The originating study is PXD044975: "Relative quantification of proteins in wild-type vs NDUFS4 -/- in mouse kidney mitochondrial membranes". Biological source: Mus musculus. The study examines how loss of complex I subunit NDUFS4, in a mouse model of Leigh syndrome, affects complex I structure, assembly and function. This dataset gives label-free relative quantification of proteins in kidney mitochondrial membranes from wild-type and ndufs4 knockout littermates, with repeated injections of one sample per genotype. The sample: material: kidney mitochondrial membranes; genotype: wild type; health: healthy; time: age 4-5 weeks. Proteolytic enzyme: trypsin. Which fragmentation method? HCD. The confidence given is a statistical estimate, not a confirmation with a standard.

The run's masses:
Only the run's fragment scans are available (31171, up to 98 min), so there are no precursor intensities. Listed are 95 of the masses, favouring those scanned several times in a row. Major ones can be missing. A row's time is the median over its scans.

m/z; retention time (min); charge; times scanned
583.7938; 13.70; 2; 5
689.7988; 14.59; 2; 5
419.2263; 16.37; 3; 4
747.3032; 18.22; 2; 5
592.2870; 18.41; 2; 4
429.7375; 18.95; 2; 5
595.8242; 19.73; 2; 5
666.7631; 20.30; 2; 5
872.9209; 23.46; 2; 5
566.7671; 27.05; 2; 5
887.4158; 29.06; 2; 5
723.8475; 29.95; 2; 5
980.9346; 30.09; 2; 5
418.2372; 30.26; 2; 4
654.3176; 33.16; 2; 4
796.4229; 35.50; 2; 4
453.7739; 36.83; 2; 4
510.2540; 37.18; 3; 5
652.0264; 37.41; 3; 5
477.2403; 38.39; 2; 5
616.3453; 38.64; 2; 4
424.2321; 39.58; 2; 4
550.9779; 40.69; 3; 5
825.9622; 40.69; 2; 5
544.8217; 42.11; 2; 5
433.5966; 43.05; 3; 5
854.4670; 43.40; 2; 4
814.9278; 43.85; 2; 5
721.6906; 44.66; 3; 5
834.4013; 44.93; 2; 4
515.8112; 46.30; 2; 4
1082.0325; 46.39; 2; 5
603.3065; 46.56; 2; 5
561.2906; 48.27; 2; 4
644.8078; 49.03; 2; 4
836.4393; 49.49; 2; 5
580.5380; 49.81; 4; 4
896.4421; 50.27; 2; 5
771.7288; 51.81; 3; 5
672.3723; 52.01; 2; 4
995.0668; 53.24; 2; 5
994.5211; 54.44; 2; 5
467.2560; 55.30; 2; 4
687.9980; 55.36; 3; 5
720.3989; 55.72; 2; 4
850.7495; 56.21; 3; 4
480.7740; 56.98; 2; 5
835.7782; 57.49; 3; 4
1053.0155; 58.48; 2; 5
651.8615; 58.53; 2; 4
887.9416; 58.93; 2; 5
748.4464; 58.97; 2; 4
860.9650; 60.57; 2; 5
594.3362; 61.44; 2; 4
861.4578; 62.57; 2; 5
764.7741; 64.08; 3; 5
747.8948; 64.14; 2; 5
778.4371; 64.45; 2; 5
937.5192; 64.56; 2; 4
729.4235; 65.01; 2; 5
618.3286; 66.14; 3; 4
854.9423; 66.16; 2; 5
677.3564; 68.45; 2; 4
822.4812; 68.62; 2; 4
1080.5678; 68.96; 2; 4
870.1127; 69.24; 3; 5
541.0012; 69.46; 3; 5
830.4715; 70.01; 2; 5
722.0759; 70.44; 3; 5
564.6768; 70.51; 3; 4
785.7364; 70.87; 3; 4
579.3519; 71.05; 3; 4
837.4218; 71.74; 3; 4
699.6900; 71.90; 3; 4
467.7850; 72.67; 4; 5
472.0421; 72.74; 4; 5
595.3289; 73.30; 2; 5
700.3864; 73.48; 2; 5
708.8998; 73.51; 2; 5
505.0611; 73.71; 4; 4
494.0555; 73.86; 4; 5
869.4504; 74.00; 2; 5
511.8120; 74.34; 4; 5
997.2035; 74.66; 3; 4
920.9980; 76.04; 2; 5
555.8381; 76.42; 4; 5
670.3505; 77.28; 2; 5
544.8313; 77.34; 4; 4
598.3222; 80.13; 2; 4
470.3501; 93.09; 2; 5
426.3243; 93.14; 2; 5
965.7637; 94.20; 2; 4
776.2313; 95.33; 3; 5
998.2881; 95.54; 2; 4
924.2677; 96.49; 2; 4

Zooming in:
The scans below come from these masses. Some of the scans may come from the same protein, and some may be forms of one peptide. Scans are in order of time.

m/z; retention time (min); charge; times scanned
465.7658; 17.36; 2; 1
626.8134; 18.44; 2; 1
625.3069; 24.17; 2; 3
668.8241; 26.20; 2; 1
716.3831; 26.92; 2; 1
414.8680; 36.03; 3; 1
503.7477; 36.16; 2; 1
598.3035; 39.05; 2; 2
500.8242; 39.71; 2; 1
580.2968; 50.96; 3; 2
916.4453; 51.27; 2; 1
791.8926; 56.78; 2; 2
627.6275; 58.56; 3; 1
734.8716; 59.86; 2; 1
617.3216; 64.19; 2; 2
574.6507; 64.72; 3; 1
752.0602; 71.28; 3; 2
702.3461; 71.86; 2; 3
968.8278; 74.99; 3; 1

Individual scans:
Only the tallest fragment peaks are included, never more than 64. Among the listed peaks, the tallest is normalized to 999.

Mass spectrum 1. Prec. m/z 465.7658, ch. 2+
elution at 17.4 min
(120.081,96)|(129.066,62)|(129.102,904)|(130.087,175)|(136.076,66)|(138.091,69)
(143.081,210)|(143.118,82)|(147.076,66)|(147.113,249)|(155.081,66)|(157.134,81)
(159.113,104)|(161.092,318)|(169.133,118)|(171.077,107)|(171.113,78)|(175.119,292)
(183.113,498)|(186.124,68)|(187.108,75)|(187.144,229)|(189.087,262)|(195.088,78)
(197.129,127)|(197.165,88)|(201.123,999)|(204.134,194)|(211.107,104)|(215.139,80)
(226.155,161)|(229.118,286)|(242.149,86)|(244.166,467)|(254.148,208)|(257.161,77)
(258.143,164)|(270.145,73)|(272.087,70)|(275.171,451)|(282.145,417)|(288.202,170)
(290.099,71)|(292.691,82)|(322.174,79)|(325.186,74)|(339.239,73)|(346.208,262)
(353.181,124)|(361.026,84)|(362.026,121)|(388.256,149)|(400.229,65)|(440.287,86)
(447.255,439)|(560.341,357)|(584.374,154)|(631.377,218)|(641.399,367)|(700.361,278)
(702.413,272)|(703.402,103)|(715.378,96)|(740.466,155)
Candidate peptides:
1. EVAALTAAGK, probability 99%
Assigned peaks:
y1-H2O+	129.10
y1-NH3+	130.09
y1+	147.11
y2-H2O+	186.12
y2-NH3+	187.11
a2+	201.12
y2+	204.13
b2-H2O+	211.11
b2+	229.12
internal VAA	242.15
y3-H2O+	257.16
y3-NH3+	258.14
y3+	275.17
b3-H2O+	282.15
y4+	346.21
b4-H2O+	353.18
y5+	447.26
y6+	560.34
y7+	631.38
y8+	702.41

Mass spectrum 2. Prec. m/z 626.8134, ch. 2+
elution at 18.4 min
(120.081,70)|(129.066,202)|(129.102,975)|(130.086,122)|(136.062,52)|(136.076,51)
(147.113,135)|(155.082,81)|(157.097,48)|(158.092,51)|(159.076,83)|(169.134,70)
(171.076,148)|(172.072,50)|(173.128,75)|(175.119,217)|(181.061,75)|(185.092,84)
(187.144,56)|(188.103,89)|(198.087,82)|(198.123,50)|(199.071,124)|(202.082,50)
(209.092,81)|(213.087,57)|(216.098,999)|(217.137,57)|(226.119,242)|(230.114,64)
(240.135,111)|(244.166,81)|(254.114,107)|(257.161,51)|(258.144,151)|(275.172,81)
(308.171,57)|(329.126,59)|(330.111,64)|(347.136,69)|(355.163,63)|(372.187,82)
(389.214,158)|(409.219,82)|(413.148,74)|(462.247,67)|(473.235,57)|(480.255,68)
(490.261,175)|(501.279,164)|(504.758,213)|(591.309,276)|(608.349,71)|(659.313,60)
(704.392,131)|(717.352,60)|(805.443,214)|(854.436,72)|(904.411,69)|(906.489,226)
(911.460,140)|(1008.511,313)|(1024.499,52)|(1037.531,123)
Candidate peptides:
1. TNMTTLTTNQK, probability 99%
Assigned peaks:
y1-H2O+	129.10
y1-NH3+	130.09
y1+	147.11
a2+	188.10
b2-H2O+	198.09
b2-NH3+	199.07
b2+	216.10
y2-H2O+	257.16
y2-NH3+	258.14
y2+	275.17
b3-H2O+	329.13
b3-NH3+	330.11
b3+	347.14
y3-NH3+	372.19
y3+	389.21
y4-NH3+	473.24
y4+	490.26
y5+	591.31
y6+	704.39
y7+	805.44
y8+	906.49
y9+	1037.53

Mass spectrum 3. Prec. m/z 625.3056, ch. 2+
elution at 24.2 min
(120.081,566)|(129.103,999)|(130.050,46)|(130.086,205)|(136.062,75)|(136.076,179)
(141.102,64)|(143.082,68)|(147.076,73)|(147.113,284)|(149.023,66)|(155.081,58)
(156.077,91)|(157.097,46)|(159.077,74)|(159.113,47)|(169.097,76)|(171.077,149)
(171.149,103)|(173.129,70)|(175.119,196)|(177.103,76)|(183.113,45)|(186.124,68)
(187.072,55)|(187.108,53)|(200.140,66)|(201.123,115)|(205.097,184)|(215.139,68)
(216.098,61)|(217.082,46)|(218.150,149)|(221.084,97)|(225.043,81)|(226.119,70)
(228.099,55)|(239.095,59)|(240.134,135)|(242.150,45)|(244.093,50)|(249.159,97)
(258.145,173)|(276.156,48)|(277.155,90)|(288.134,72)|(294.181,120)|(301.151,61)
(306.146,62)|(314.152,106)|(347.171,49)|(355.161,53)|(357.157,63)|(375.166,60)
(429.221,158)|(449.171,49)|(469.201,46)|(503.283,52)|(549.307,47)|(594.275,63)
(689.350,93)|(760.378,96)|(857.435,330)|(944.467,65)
Candidate peptides:
1. FGTSPAADNIEK, probability 99%
Assigned peaks:
imm. F	120.08
y1-H2O+	129.10
y1-NH3+	130.09
y1+	147.11
a2+	177.10
b2+	205.10
internal PAA	240.13
y2-H2O+	258.15
y2+	276.16
b3-H2O+	288.13
b3+	306.15
internal PAAD	355.16
b4-H2O+	375.17
y8++	429.22
internal PAADN	469.20
y4+	503.28
y6+	689.35
y7+	760.38
y8+	857.44
y9+	944.47

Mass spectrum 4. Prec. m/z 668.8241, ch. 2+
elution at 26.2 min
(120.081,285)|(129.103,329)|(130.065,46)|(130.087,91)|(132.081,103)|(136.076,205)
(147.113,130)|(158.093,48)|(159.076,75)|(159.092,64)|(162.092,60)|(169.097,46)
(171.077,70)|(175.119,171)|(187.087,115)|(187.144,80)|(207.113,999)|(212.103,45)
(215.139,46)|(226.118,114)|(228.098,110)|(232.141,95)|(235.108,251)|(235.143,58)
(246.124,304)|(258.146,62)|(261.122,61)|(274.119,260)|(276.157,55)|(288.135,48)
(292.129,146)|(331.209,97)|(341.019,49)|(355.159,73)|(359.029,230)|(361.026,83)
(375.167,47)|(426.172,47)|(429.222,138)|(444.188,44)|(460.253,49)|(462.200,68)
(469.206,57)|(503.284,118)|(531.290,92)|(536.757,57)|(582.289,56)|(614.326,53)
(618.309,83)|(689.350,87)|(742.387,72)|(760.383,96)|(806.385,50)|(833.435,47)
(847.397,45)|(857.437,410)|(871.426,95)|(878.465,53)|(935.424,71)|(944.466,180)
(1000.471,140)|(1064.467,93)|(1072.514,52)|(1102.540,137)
Compared with scan 3, this peptide measures about 87.04 Da heavier. Shared peaks include scan 3's y1+, y2+, y4+, y6+, y7+, y8+, y8++ and y9+. Shifted by that mass: scan 3's b2+ to 292.13 (b3+ here).
Candidate peptides:
1. SFGTSPAADNIEK, probability 99%
Assigned peaks:
imm. F	120.08
y1-H2O+	129.10
y1-NH3+	130.09
y1+	147.11
internal GT	159.08
internal PA	169.10
a2+	207.11
b2+	235.11
y2-H2O+	258.15
b3-H2O+	274.12
y2+	276.16
b3+	292.13
internal PAAD	355.16
b4-H2O+	375.17
y8++	429.22
b5-H2O+	462.20
internal PAADN	469.21
y4+	503.28
internal PAADNI	582.29
y5+	618.31
y6+	689.35
y7+	760.38
y8+	857.44
y9+	944.47
y11+	1102.54

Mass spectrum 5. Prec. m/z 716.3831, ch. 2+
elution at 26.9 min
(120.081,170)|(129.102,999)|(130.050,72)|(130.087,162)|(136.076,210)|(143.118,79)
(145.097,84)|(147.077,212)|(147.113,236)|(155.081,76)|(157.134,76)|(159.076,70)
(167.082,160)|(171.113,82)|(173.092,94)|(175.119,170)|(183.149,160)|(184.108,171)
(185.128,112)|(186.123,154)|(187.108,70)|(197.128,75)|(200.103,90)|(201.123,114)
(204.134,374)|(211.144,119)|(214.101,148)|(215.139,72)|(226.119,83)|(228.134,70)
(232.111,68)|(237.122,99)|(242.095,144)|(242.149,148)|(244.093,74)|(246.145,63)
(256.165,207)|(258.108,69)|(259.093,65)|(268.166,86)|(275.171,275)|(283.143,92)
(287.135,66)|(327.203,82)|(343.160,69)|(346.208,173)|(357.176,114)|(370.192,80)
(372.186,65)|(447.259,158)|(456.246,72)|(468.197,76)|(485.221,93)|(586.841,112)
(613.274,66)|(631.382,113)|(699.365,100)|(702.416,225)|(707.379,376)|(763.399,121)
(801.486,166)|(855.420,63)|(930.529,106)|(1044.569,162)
Relative to scan 1, the neutral mass is about 501.23 Da heavier. The peaks in common include that scan's y1+, y2+, y3+, y4+, y5+, y7+ and y8+.
Candidate peptides:
1. QMKNEVAALTAAGK, probability 99%
Assigned peaks:
y1-H2O+	129.10
y1-NH3+	130.09
y1+	147.11
y2-H2O+	186.12
y2-NH3+	187.11
internal AAG	200.10
y2+	204.13
a2+	232.11
b2-H2O+	242.10
internal VAA	242.15
internal AAL	256.17
y3+	275.17
internal NEV	343.16
y4+	346.21
b3-H2O+	370.19
internal KNE	372.19
y5+	447.26
b4-NH3+	485.22
y12++	586.84
b5-H2O+	613.27
y7+	631.38
y8+	702.42
prec-H2O++	707.38
y9+	801.49
y10+	930.53
y11+	1044.57

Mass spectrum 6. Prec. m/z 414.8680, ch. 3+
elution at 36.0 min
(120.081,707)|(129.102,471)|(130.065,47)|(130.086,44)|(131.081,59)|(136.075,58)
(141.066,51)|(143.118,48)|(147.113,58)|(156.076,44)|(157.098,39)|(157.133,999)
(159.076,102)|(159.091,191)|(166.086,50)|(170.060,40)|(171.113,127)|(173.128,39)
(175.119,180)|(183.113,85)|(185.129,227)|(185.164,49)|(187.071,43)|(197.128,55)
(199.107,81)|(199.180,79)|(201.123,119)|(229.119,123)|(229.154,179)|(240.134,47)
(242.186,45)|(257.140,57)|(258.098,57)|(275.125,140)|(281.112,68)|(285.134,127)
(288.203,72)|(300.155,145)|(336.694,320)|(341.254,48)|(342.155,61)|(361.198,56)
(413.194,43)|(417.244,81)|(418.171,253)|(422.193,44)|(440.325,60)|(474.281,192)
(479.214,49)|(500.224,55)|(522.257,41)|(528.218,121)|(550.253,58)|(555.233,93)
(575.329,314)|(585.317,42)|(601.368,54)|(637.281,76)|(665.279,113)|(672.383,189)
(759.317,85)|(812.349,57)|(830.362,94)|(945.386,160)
Candidate peptides:
1. IAIDAGFHHFD, probability 99%
Assigned peaks:
imm. F	120.08
a2+	157.13
b2+	185.13
y2+	281.11
internal AID	300.16
internal GFH	342.16
internal AGFH	413.19
y3+	418.17
internal FHH	422.19
internal GFHH	479.21
y4+	555.23
y6+	759.32
y7-H2O+	812.35
y7+	830.36
y8+	945.39

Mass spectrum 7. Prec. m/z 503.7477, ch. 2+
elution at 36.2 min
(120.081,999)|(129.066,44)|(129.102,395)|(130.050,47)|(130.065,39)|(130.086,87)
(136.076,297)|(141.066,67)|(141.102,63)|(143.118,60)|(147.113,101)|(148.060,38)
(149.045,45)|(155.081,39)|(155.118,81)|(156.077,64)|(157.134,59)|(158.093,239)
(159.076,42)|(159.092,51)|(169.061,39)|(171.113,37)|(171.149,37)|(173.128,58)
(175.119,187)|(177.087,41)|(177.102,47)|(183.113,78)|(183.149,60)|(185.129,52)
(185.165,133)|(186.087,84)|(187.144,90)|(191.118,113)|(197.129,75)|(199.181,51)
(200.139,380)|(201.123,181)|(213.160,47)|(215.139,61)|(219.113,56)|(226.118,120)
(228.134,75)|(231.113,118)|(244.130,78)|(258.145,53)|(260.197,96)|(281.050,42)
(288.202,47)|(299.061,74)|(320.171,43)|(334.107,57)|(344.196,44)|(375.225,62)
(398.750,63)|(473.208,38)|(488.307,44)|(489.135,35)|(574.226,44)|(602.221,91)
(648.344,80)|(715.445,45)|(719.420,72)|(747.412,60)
Candidate peptides:
1. NASDMIDKL, probability 60%
Assigned peaks:
a2+	158.09
b2-NH3+	169.06
b2+	186.09
y2+	260.20
y3+	375.23
y4+	488.31

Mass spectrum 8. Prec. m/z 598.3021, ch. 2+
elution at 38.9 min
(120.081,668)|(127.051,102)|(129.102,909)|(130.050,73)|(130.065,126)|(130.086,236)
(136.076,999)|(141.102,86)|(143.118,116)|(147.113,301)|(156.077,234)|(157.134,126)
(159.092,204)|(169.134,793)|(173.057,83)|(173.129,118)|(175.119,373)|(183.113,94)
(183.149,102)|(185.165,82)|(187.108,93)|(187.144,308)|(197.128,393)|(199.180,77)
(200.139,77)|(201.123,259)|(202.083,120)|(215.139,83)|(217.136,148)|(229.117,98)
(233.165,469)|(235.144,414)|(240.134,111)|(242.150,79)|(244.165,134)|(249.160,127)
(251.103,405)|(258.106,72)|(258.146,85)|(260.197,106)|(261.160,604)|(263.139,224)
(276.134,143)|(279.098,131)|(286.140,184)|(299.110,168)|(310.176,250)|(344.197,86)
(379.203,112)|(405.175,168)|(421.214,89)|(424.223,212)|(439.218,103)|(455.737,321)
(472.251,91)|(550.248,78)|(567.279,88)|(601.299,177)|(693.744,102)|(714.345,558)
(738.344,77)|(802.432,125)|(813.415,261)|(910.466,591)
Candidate peptides:
1. GDIPVFQEYK, probability 99%
Assigned peaks:
imm. F	120.08
y1-H2O+	129.10
y1-NH3+	130.09
imm. Y	136.08
y1+	147.11
b2+	173.06
a3+	258.15
b3+	286.14
y2+	310.18
internal PVF	344.20
internal FQE	405.18
y3+	439.22
y7++	455.74
y4-NH3+	550.25
y4+	567.28
internal PVFQE	601.30
y5+	714.35
y6+	813.42
y7+	910.47

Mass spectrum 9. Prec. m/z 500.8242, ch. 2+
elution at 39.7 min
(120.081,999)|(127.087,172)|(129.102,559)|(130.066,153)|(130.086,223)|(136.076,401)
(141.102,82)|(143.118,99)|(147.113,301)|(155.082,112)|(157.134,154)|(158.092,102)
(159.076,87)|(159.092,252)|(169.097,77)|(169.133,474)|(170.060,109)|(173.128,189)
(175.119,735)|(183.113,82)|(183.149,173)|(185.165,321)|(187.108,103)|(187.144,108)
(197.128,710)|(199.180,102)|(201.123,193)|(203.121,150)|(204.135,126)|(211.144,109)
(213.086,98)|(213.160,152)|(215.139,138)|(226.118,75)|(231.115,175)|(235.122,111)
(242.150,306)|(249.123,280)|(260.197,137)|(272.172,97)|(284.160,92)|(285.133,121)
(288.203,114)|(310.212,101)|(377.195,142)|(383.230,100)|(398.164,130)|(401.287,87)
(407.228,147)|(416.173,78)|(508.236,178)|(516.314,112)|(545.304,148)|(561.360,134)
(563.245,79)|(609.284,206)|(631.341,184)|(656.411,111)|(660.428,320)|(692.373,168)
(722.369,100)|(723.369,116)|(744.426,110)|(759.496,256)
Candidate peptides:
1. GAIVVTSLIK, probability 85%
Assigned peaks:
y1-H2O+	129.10
y1-NH3+	130.09
y1+	147.11
b3+	242.15
y2+	260.20
y5+	561.36
y6+	660.43
y7+	759.50

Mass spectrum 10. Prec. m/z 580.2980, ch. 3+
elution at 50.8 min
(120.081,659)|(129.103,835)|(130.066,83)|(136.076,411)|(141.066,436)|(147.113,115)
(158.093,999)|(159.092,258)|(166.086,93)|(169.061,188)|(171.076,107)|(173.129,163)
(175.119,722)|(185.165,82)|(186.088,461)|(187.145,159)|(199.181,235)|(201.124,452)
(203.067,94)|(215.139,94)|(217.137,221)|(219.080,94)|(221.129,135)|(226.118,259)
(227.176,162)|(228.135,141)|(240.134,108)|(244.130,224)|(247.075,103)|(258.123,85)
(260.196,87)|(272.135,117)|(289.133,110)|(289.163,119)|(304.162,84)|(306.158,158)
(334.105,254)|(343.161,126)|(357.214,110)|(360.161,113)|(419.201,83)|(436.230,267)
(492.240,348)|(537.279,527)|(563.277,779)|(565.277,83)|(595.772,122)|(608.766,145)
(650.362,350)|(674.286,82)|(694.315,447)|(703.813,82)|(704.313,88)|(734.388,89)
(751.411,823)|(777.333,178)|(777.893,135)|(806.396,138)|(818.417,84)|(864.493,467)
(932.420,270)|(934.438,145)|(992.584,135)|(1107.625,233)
Candidate peptides:
1. NASDMIDKLTLTFNR, probability 99%
Assigned peaks:
imm. F	120.08
a2+	158.09
b2-NH3+	169.06
y1+	175.12
b2+	186.09
internal LT-CO	187.15
internal SD	203.07
internal LT	215.14
internal DM-CO	219.08
internal DK	244.13
internal DM	247.08
y2-NH3+	272.14
y2+	289.16
internal SDM	334.11
internal IDK	357.21
internal DMI	360.16
y3-NH3+	419.20
y3+	436.23
y4+	537.28
y5+	650.36
y6-NH3+	734.39
y6+	751.41
y7+	864.49
y8+	992.58
y9+	1107.63

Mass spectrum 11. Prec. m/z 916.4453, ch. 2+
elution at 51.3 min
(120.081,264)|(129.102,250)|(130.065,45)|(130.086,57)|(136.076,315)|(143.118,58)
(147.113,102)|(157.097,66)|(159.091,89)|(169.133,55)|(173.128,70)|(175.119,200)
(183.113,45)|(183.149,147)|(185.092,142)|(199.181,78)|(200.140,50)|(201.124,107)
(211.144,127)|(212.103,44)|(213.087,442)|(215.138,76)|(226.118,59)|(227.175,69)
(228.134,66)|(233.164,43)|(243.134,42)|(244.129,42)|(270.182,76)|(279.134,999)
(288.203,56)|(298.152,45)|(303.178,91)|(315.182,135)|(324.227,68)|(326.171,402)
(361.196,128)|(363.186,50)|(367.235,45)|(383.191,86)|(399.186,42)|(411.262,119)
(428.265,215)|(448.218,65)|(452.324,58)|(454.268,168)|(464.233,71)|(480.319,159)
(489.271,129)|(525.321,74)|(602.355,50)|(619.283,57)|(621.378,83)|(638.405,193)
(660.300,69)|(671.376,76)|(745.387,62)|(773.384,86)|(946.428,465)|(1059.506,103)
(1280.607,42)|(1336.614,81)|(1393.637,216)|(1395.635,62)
Candidate peptides:
1. IPDIGGGYIPTEEEWR, probability 99%
Assigned peaks:
imm. Y	136.08
imm. W	159.09
y1+	175.12
a2+	183.15
b2+	211.14
internal IGG	228.13
b3+	326.17
y2+	361.20
internal PDIG	383.19
y4+	619.28
y11-NH3++	660.30
a8+	745.39
b8+	773.38
y7+	946.43
y8+	1059.51
y11+	1336.61
y12+	1393.64

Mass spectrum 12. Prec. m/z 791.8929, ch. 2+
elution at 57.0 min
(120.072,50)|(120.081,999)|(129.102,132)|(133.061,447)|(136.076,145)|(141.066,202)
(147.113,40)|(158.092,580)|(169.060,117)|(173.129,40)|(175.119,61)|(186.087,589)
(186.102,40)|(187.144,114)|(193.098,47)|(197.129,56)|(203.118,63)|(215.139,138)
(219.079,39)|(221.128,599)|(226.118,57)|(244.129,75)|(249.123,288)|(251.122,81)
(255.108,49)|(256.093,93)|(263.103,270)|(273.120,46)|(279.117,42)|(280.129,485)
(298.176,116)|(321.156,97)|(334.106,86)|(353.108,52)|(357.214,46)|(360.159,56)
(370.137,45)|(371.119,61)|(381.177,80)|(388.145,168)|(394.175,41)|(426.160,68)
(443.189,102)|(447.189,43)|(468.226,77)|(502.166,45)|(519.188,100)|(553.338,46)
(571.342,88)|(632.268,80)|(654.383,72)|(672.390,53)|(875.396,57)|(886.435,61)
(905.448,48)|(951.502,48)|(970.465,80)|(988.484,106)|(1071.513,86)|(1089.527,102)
Relative to scan 10, this peptide measures about 156.10 Da lighter. The peaks in common include that scan's b2+. Shifted by that mass: scan 10's y2+ to 133.06 (y1+ here), y3+ to 280.13 (y2+ here), y4+ to 381.18 (y3+ here).
Candidate peptides:
1. NASDMIDKLTLTFN, probability 99%
Assigned peaks:
imm. F	120.08
y1+	133.06
a2+	158.09
b2-NH3+	169.06
b2+	186.09
internal LT-CO	187.14
internal LT-H2O	197.13
internal LT	215.14
internal TF-CO	221.13
internal DK	244.13
internal TF	249.12
b3-H2O+	255.11
b3-NH3+	256.09
y2-NH3+	263.10
b3+	273.12
y2+	280.13
internal SDM	334.11
internal IDK	357.21
internal DMI	360.16
b4-H2O+	370.14
b4-NH3+	371.12
y3+	381.18
b4+	388.15
internal SDMI	447.19
b5-NH3+	502.17
b5+	519.19
b6+	632.27
b8+	875.40
y8+	951.50
b9-H2O+	970.47
b9+	988.48
b10-H2O+	1071.51
b10+	1089.53

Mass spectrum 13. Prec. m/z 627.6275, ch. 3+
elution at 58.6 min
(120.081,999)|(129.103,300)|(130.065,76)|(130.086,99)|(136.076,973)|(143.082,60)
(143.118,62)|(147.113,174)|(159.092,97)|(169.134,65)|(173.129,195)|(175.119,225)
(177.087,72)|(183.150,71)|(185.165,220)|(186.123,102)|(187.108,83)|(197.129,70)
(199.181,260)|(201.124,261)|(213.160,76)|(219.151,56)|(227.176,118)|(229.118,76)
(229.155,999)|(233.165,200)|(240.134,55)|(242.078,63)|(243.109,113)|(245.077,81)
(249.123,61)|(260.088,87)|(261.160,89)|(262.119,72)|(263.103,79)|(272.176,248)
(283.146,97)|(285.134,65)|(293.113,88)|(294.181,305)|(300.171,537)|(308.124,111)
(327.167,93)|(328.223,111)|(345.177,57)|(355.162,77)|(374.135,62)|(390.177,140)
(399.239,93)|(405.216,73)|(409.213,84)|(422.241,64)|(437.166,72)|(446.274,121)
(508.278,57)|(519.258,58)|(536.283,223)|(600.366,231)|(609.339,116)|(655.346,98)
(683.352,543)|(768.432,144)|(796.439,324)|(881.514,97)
Candidate peptides:
1. SGYEFDEGSIIFNQFK, probability 99%
Assigned peaks:
imm. F	120.08
y1-H2O+	129.10
y1-NH3+	130.09
imm. Y	136.08
y1+	147.11
y2+	294.18
b3+	308.12
internal FNQ	390.18
y3-NH3+	405.22
y3+	422.24
b4+	437.17
y4-NH3+	519.26
y4+	536.28
y5+	683.35
y6+	796.44

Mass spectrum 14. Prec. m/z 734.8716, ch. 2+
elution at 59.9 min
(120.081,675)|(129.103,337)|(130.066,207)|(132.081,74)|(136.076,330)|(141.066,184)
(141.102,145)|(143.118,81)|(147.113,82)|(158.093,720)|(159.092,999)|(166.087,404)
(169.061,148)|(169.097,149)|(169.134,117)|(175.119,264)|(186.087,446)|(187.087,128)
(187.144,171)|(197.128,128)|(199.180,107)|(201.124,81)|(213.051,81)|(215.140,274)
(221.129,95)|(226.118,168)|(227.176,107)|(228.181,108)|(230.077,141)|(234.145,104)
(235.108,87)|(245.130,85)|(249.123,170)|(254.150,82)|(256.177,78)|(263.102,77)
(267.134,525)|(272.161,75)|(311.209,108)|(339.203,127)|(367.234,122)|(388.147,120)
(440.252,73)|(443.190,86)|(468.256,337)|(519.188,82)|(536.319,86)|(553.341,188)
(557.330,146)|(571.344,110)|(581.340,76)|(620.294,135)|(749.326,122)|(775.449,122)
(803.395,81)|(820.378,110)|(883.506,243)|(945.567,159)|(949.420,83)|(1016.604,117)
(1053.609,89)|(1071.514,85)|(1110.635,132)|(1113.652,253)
Against scan 12, the neutral mass is about 114.04 Da lighter. Shared peaks include that scan's b2+, b4+ and b5+. Moved by the same mass: that scan's y2+ to 166.09 (y1+ here), y3+ to 267.13 (y2+ here).
Candidate peptides:
1. NASDMIDKLTLTF, probability 85%
Assigned peaks:
imm. F	120.08
a2+	158.09
y1+	166.09
b2-NH3+	169.06
b2+	186.09
y2-H2O+	249.12
y2+	267.13
b4+	388.15
b5+	519.19
b10-H2O+	1071.51

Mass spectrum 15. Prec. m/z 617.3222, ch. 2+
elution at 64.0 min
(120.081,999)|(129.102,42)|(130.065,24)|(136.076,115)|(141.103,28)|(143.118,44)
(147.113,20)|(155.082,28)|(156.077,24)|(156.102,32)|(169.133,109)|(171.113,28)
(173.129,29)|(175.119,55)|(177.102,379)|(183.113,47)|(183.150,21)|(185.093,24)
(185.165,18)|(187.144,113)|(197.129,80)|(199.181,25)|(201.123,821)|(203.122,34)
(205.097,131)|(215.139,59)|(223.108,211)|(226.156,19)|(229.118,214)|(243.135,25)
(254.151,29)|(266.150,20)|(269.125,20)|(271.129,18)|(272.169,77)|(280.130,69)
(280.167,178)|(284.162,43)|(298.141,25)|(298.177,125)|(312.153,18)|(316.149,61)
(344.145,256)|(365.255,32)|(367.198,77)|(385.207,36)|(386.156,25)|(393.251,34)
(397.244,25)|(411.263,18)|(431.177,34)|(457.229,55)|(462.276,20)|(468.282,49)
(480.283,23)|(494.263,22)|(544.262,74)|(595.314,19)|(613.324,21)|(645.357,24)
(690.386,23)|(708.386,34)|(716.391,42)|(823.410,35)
Candidate peptides:
1. DIDLSPVTIGFG, probability 99%
Assigned peaks:
imm. F	120.08
internal IG-CO	143.12
internal PV-CO	169.13
internal IG	171.11
internal SP	185.09
internal TI-CO	187.14
internal PV	197.13
a2+	201.12
y2-H2O+	205.10
internal TI	215.14
y2+	223.11
b2+	229.12
internal SPV-H2O	266.15
y3+	280.13
internal LSP-H2O	280.17
internal SPV	284.16
internal LSP	298.18
a3+	316.15
b3+	344.15
internal SPVT	385.21
internal LSPV	397.24
internal PVTI	411.26
b4+	457.23
internal PVTIG	468.28
y5+	494.26
b5+	544.26
y7+	690.39

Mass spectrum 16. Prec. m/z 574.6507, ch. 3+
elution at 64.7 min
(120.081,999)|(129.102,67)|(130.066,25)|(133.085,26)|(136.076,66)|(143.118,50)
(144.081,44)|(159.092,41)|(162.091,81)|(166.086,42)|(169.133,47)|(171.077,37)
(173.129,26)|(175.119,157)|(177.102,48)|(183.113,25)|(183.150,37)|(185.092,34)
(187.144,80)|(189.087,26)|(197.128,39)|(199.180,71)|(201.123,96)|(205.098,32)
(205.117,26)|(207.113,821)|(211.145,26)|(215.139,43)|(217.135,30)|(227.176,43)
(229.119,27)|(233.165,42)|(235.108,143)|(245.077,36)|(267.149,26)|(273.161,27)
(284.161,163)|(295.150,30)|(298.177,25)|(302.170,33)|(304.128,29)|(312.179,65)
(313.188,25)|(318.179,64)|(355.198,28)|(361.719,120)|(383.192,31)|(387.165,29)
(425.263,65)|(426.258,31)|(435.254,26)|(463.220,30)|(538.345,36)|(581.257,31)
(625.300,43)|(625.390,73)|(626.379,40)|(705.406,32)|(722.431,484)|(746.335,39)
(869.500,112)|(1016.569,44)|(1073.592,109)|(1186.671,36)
Candidate peptides:
1. SFSTLLGFFPSIIHR, probability 99%
Assigned peaks:
imm. F	120.08
internal ST-H2O	171.08
internal SI-CO	173.13
y1+	175.12
internal GF-CO	177.10
internal SI-H2O	183.11
internal PS	185.09
internal TL-CO	187.14
internal ST	189.09
internal TL-H2O	197.13
internal LL-CO	199.18
internal SI	201.12
internal GF	205.10
a2+	207.11
internal TL	215.14
internal LL	227.18
b2+	235.11
internal STL-H2O	284.16
y2-NH3+	295.15
internal PSI	298.18
internal STL	302.17
b3-H2O+	304.13
y2+	312.18
internal LGF	318.18
y6++	361.72
y3+	425.26
y7++	435.25
y4+	538.35
y6-NH3+	705.41
y6+	722.43
y7+	869.50
y8+	1016.57
y9+	1073.59
y10+	1186.67

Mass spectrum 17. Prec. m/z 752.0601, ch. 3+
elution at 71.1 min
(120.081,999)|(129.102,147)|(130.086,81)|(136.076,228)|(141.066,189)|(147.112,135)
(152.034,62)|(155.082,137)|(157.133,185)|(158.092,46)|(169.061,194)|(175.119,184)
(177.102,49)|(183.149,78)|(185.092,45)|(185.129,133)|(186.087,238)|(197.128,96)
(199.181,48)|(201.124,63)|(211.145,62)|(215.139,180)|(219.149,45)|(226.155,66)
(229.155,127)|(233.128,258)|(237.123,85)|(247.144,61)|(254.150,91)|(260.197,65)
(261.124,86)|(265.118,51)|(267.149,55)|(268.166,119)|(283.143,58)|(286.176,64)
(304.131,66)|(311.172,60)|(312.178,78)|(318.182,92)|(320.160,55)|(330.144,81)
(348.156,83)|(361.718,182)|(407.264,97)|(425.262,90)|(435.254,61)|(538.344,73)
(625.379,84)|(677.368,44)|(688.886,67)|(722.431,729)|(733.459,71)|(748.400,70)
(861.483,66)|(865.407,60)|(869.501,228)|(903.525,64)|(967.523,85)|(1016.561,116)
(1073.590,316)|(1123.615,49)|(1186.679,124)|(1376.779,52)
Against scan 16, this peptide measures about 532.23 Da heavier. The peaks in common include scan 16's y4+, y6+, y6++, y7+, y7++, y8+, y9+ and y10+.
Candidate peptides:
1. ANPYSSFSTLLGFFPSIIHR, probability 99%
Assigned peaks:
imm. F	120.08
imm. Y	136.08
a2+	158.09
b2-NH3+	169.06
y1+	175.12
internal PS	185.09
b2+	186.09
internal TL-H2O	197.13
internal SI	201.12
internal TL	215.14
internal PY-CO	233.13
internal PY	261.12
b3+	283.14
y2+	312.18
internal LGF	318.18
internal PYS-H2O	330.14
internal PYS	348.16
y6++	361.72
y3+	425.26
y7++	435.25
y4+	538.34
y5+	625.38
y6+	722.43
y15++	861.48
y7+	869.50
y8+	1016.56
y9+	1073.59
y10+	1186.68

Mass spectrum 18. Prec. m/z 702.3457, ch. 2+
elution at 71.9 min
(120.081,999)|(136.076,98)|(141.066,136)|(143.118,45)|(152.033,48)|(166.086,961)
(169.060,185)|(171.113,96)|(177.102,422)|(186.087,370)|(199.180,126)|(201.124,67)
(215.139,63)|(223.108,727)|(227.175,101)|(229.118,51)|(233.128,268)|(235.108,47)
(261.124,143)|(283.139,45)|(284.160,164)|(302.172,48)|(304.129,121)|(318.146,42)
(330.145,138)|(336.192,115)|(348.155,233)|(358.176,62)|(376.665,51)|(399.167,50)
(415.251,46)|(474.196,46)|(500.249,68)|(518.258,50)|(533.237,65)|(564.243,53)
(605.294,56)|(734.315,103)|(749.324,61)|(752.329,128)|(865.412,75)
Relative to scan 17, this peptide measures about 850.48 Da lighter. Shared peaks include that scan's b2+ and b3+. Shifted by that mass: scan 17's y9+ to 223.11 (y2+ here), y10+ to 336.19 (y3+ here).
Candidate peptides:
1. ANPYSSFSTLLGF, probability 99%
Assigned peaks:
imm. F	120.08
imm. Y	136.08
internal LG-CO	143.12
y1+	166.09
b2-NH3+	169.06
internal LG	171.11
b2+	186.09
internal LL-CO	199.18
internal TL	215.14
y2+	223.11
internal LL	227.18
internal PY-CO	233.13
internal SF	235.11
internal PY	261.12
b3+	283.14
internal STL-H2O	284.16
internal STL	302.17
internal PYS-H2O	330.15
y3+	336.19
internal PYS	348.16
b5+	533.24
b7-H2O+	749.32

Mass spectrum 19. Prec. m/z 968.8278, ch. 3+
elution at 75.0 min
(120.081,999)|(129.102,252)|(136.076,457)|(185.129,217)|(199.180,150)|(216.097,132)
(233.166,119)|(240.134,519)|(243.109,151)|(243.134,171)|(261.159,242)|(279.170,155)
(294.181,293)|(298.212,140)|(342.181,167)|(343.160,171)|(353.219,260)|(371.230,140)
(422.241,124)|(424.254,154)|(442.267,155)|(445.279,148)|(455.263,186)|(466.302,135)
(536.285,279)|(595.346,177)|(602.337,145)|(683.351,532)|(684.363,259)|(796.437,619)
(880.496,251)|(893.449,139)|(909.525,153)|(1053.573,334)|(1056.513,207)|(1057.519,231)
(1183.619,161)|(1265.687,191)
Compared with scan 13, the neutral mass is about 1023.60 Da heavier. The peaks in common include that scan's y2+, y3+, y4+, y5+ and y6+.
Candidate peptides:
1. ASVIALELLNSGYEFDEGSIIFNQFK, probability 90%
Assigned peaks:
imm. F	120.08
y1-H2O+	129.10
imm. Y	136.08
internal IA	185.13
internal IF-CO	233.17
b3-H2O+	240.13
internal NQ	243.11
internal LE	243.13
internal IF	261.16
y2+	294.18
internal IAL	298.21
y5++	342.18
b4-H2O+	353.22
b4+	371.23
y3+	422.24
b5-H2O+	424.25
b5+	442.27
y7++	455.26
y4+	536.29
y5+	683.35
y6+	796.44
y7+	909.53
y9+	1053.57

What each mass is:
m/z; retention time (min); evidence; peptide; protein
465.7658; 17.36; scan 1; EVAALTAAGK; Atp5f1c
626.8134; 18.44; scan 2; TNMTTLTTNQK; Mtnd5
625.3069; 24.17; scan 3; FGTSPAADNIEK; Ociad1
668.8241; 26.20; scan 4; SFGTSPAADNIEK; Ociad1
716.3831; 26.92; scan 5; QMKNEVAALTAAGK; Atp5f1c
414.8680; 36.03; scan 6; IAIDAGFHHFD; Akr1c21
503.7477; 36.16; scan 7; NASDMIDKL (uncertain); Atp5f1c, if the peptide is right
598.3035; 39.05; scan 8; GDIPVFQEYK; Cyp2e1
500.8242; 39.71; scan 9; GAIVVTSLIK; Gls
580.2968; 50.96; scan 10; NASDMIDKLTLTFNR; Atp5f1c
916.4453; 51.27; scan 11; IPDIGGGYIPTEEEWR; Ociad1
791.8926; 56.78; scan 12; NASDMIDKLTLTFN; Atp5f1c
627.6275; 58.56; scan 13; SGYEFDEGSIIFNQFK; Atp5f1c
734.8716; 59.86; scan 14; NASDMIDKLTLTF; Atp5f1c
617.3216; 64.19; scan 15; DIDLSPVTIGFG; Cyp2e1
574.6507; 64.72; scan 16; SFSTLLGFFPSIIHR; Mtnd5
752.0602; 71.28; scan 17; ANPYSSFSTLLGFFPSIIHR; Mtnd5
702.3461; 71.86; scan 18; ANPYSSFSTLLGF; Mtnd5
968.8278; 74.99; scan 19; ASVIALELLNSGYEFDEGSIIFNQFK; Atp5f1c

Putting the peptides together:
- Scans 1, 5, 10, 12, 13, 14 and 19: 7 peptides of ATP synthase F(1) complex subunit gamma, mitochondrial (Atp5f1c, Q91VR2). These scans cover residues 113-126, 166-191 and 263-277 of its 298 residues. Scan 7 may belong here too.
- Scans 2, 16, 17 and 18: 4 peptides of NADH-ubiquinone oxidoreductase chain 5 (Mtnd5, P03921). These scans cover residues 516-535 and 571-581 of its 607 residues.
- Scans 3, 4 and 11: 3 peptides of OCIA domain-containing protein 1 (Ociad1, Q9CRD0). These scans cover residues 18-33 and 143-155 of its 247 residues.
- Scans 8 and 15: 2 peptides of Cytochrome P450 2E1 (Cyp2e1, Q05421). These scans cover residues 101-110 and 468-479 of its 493 residues.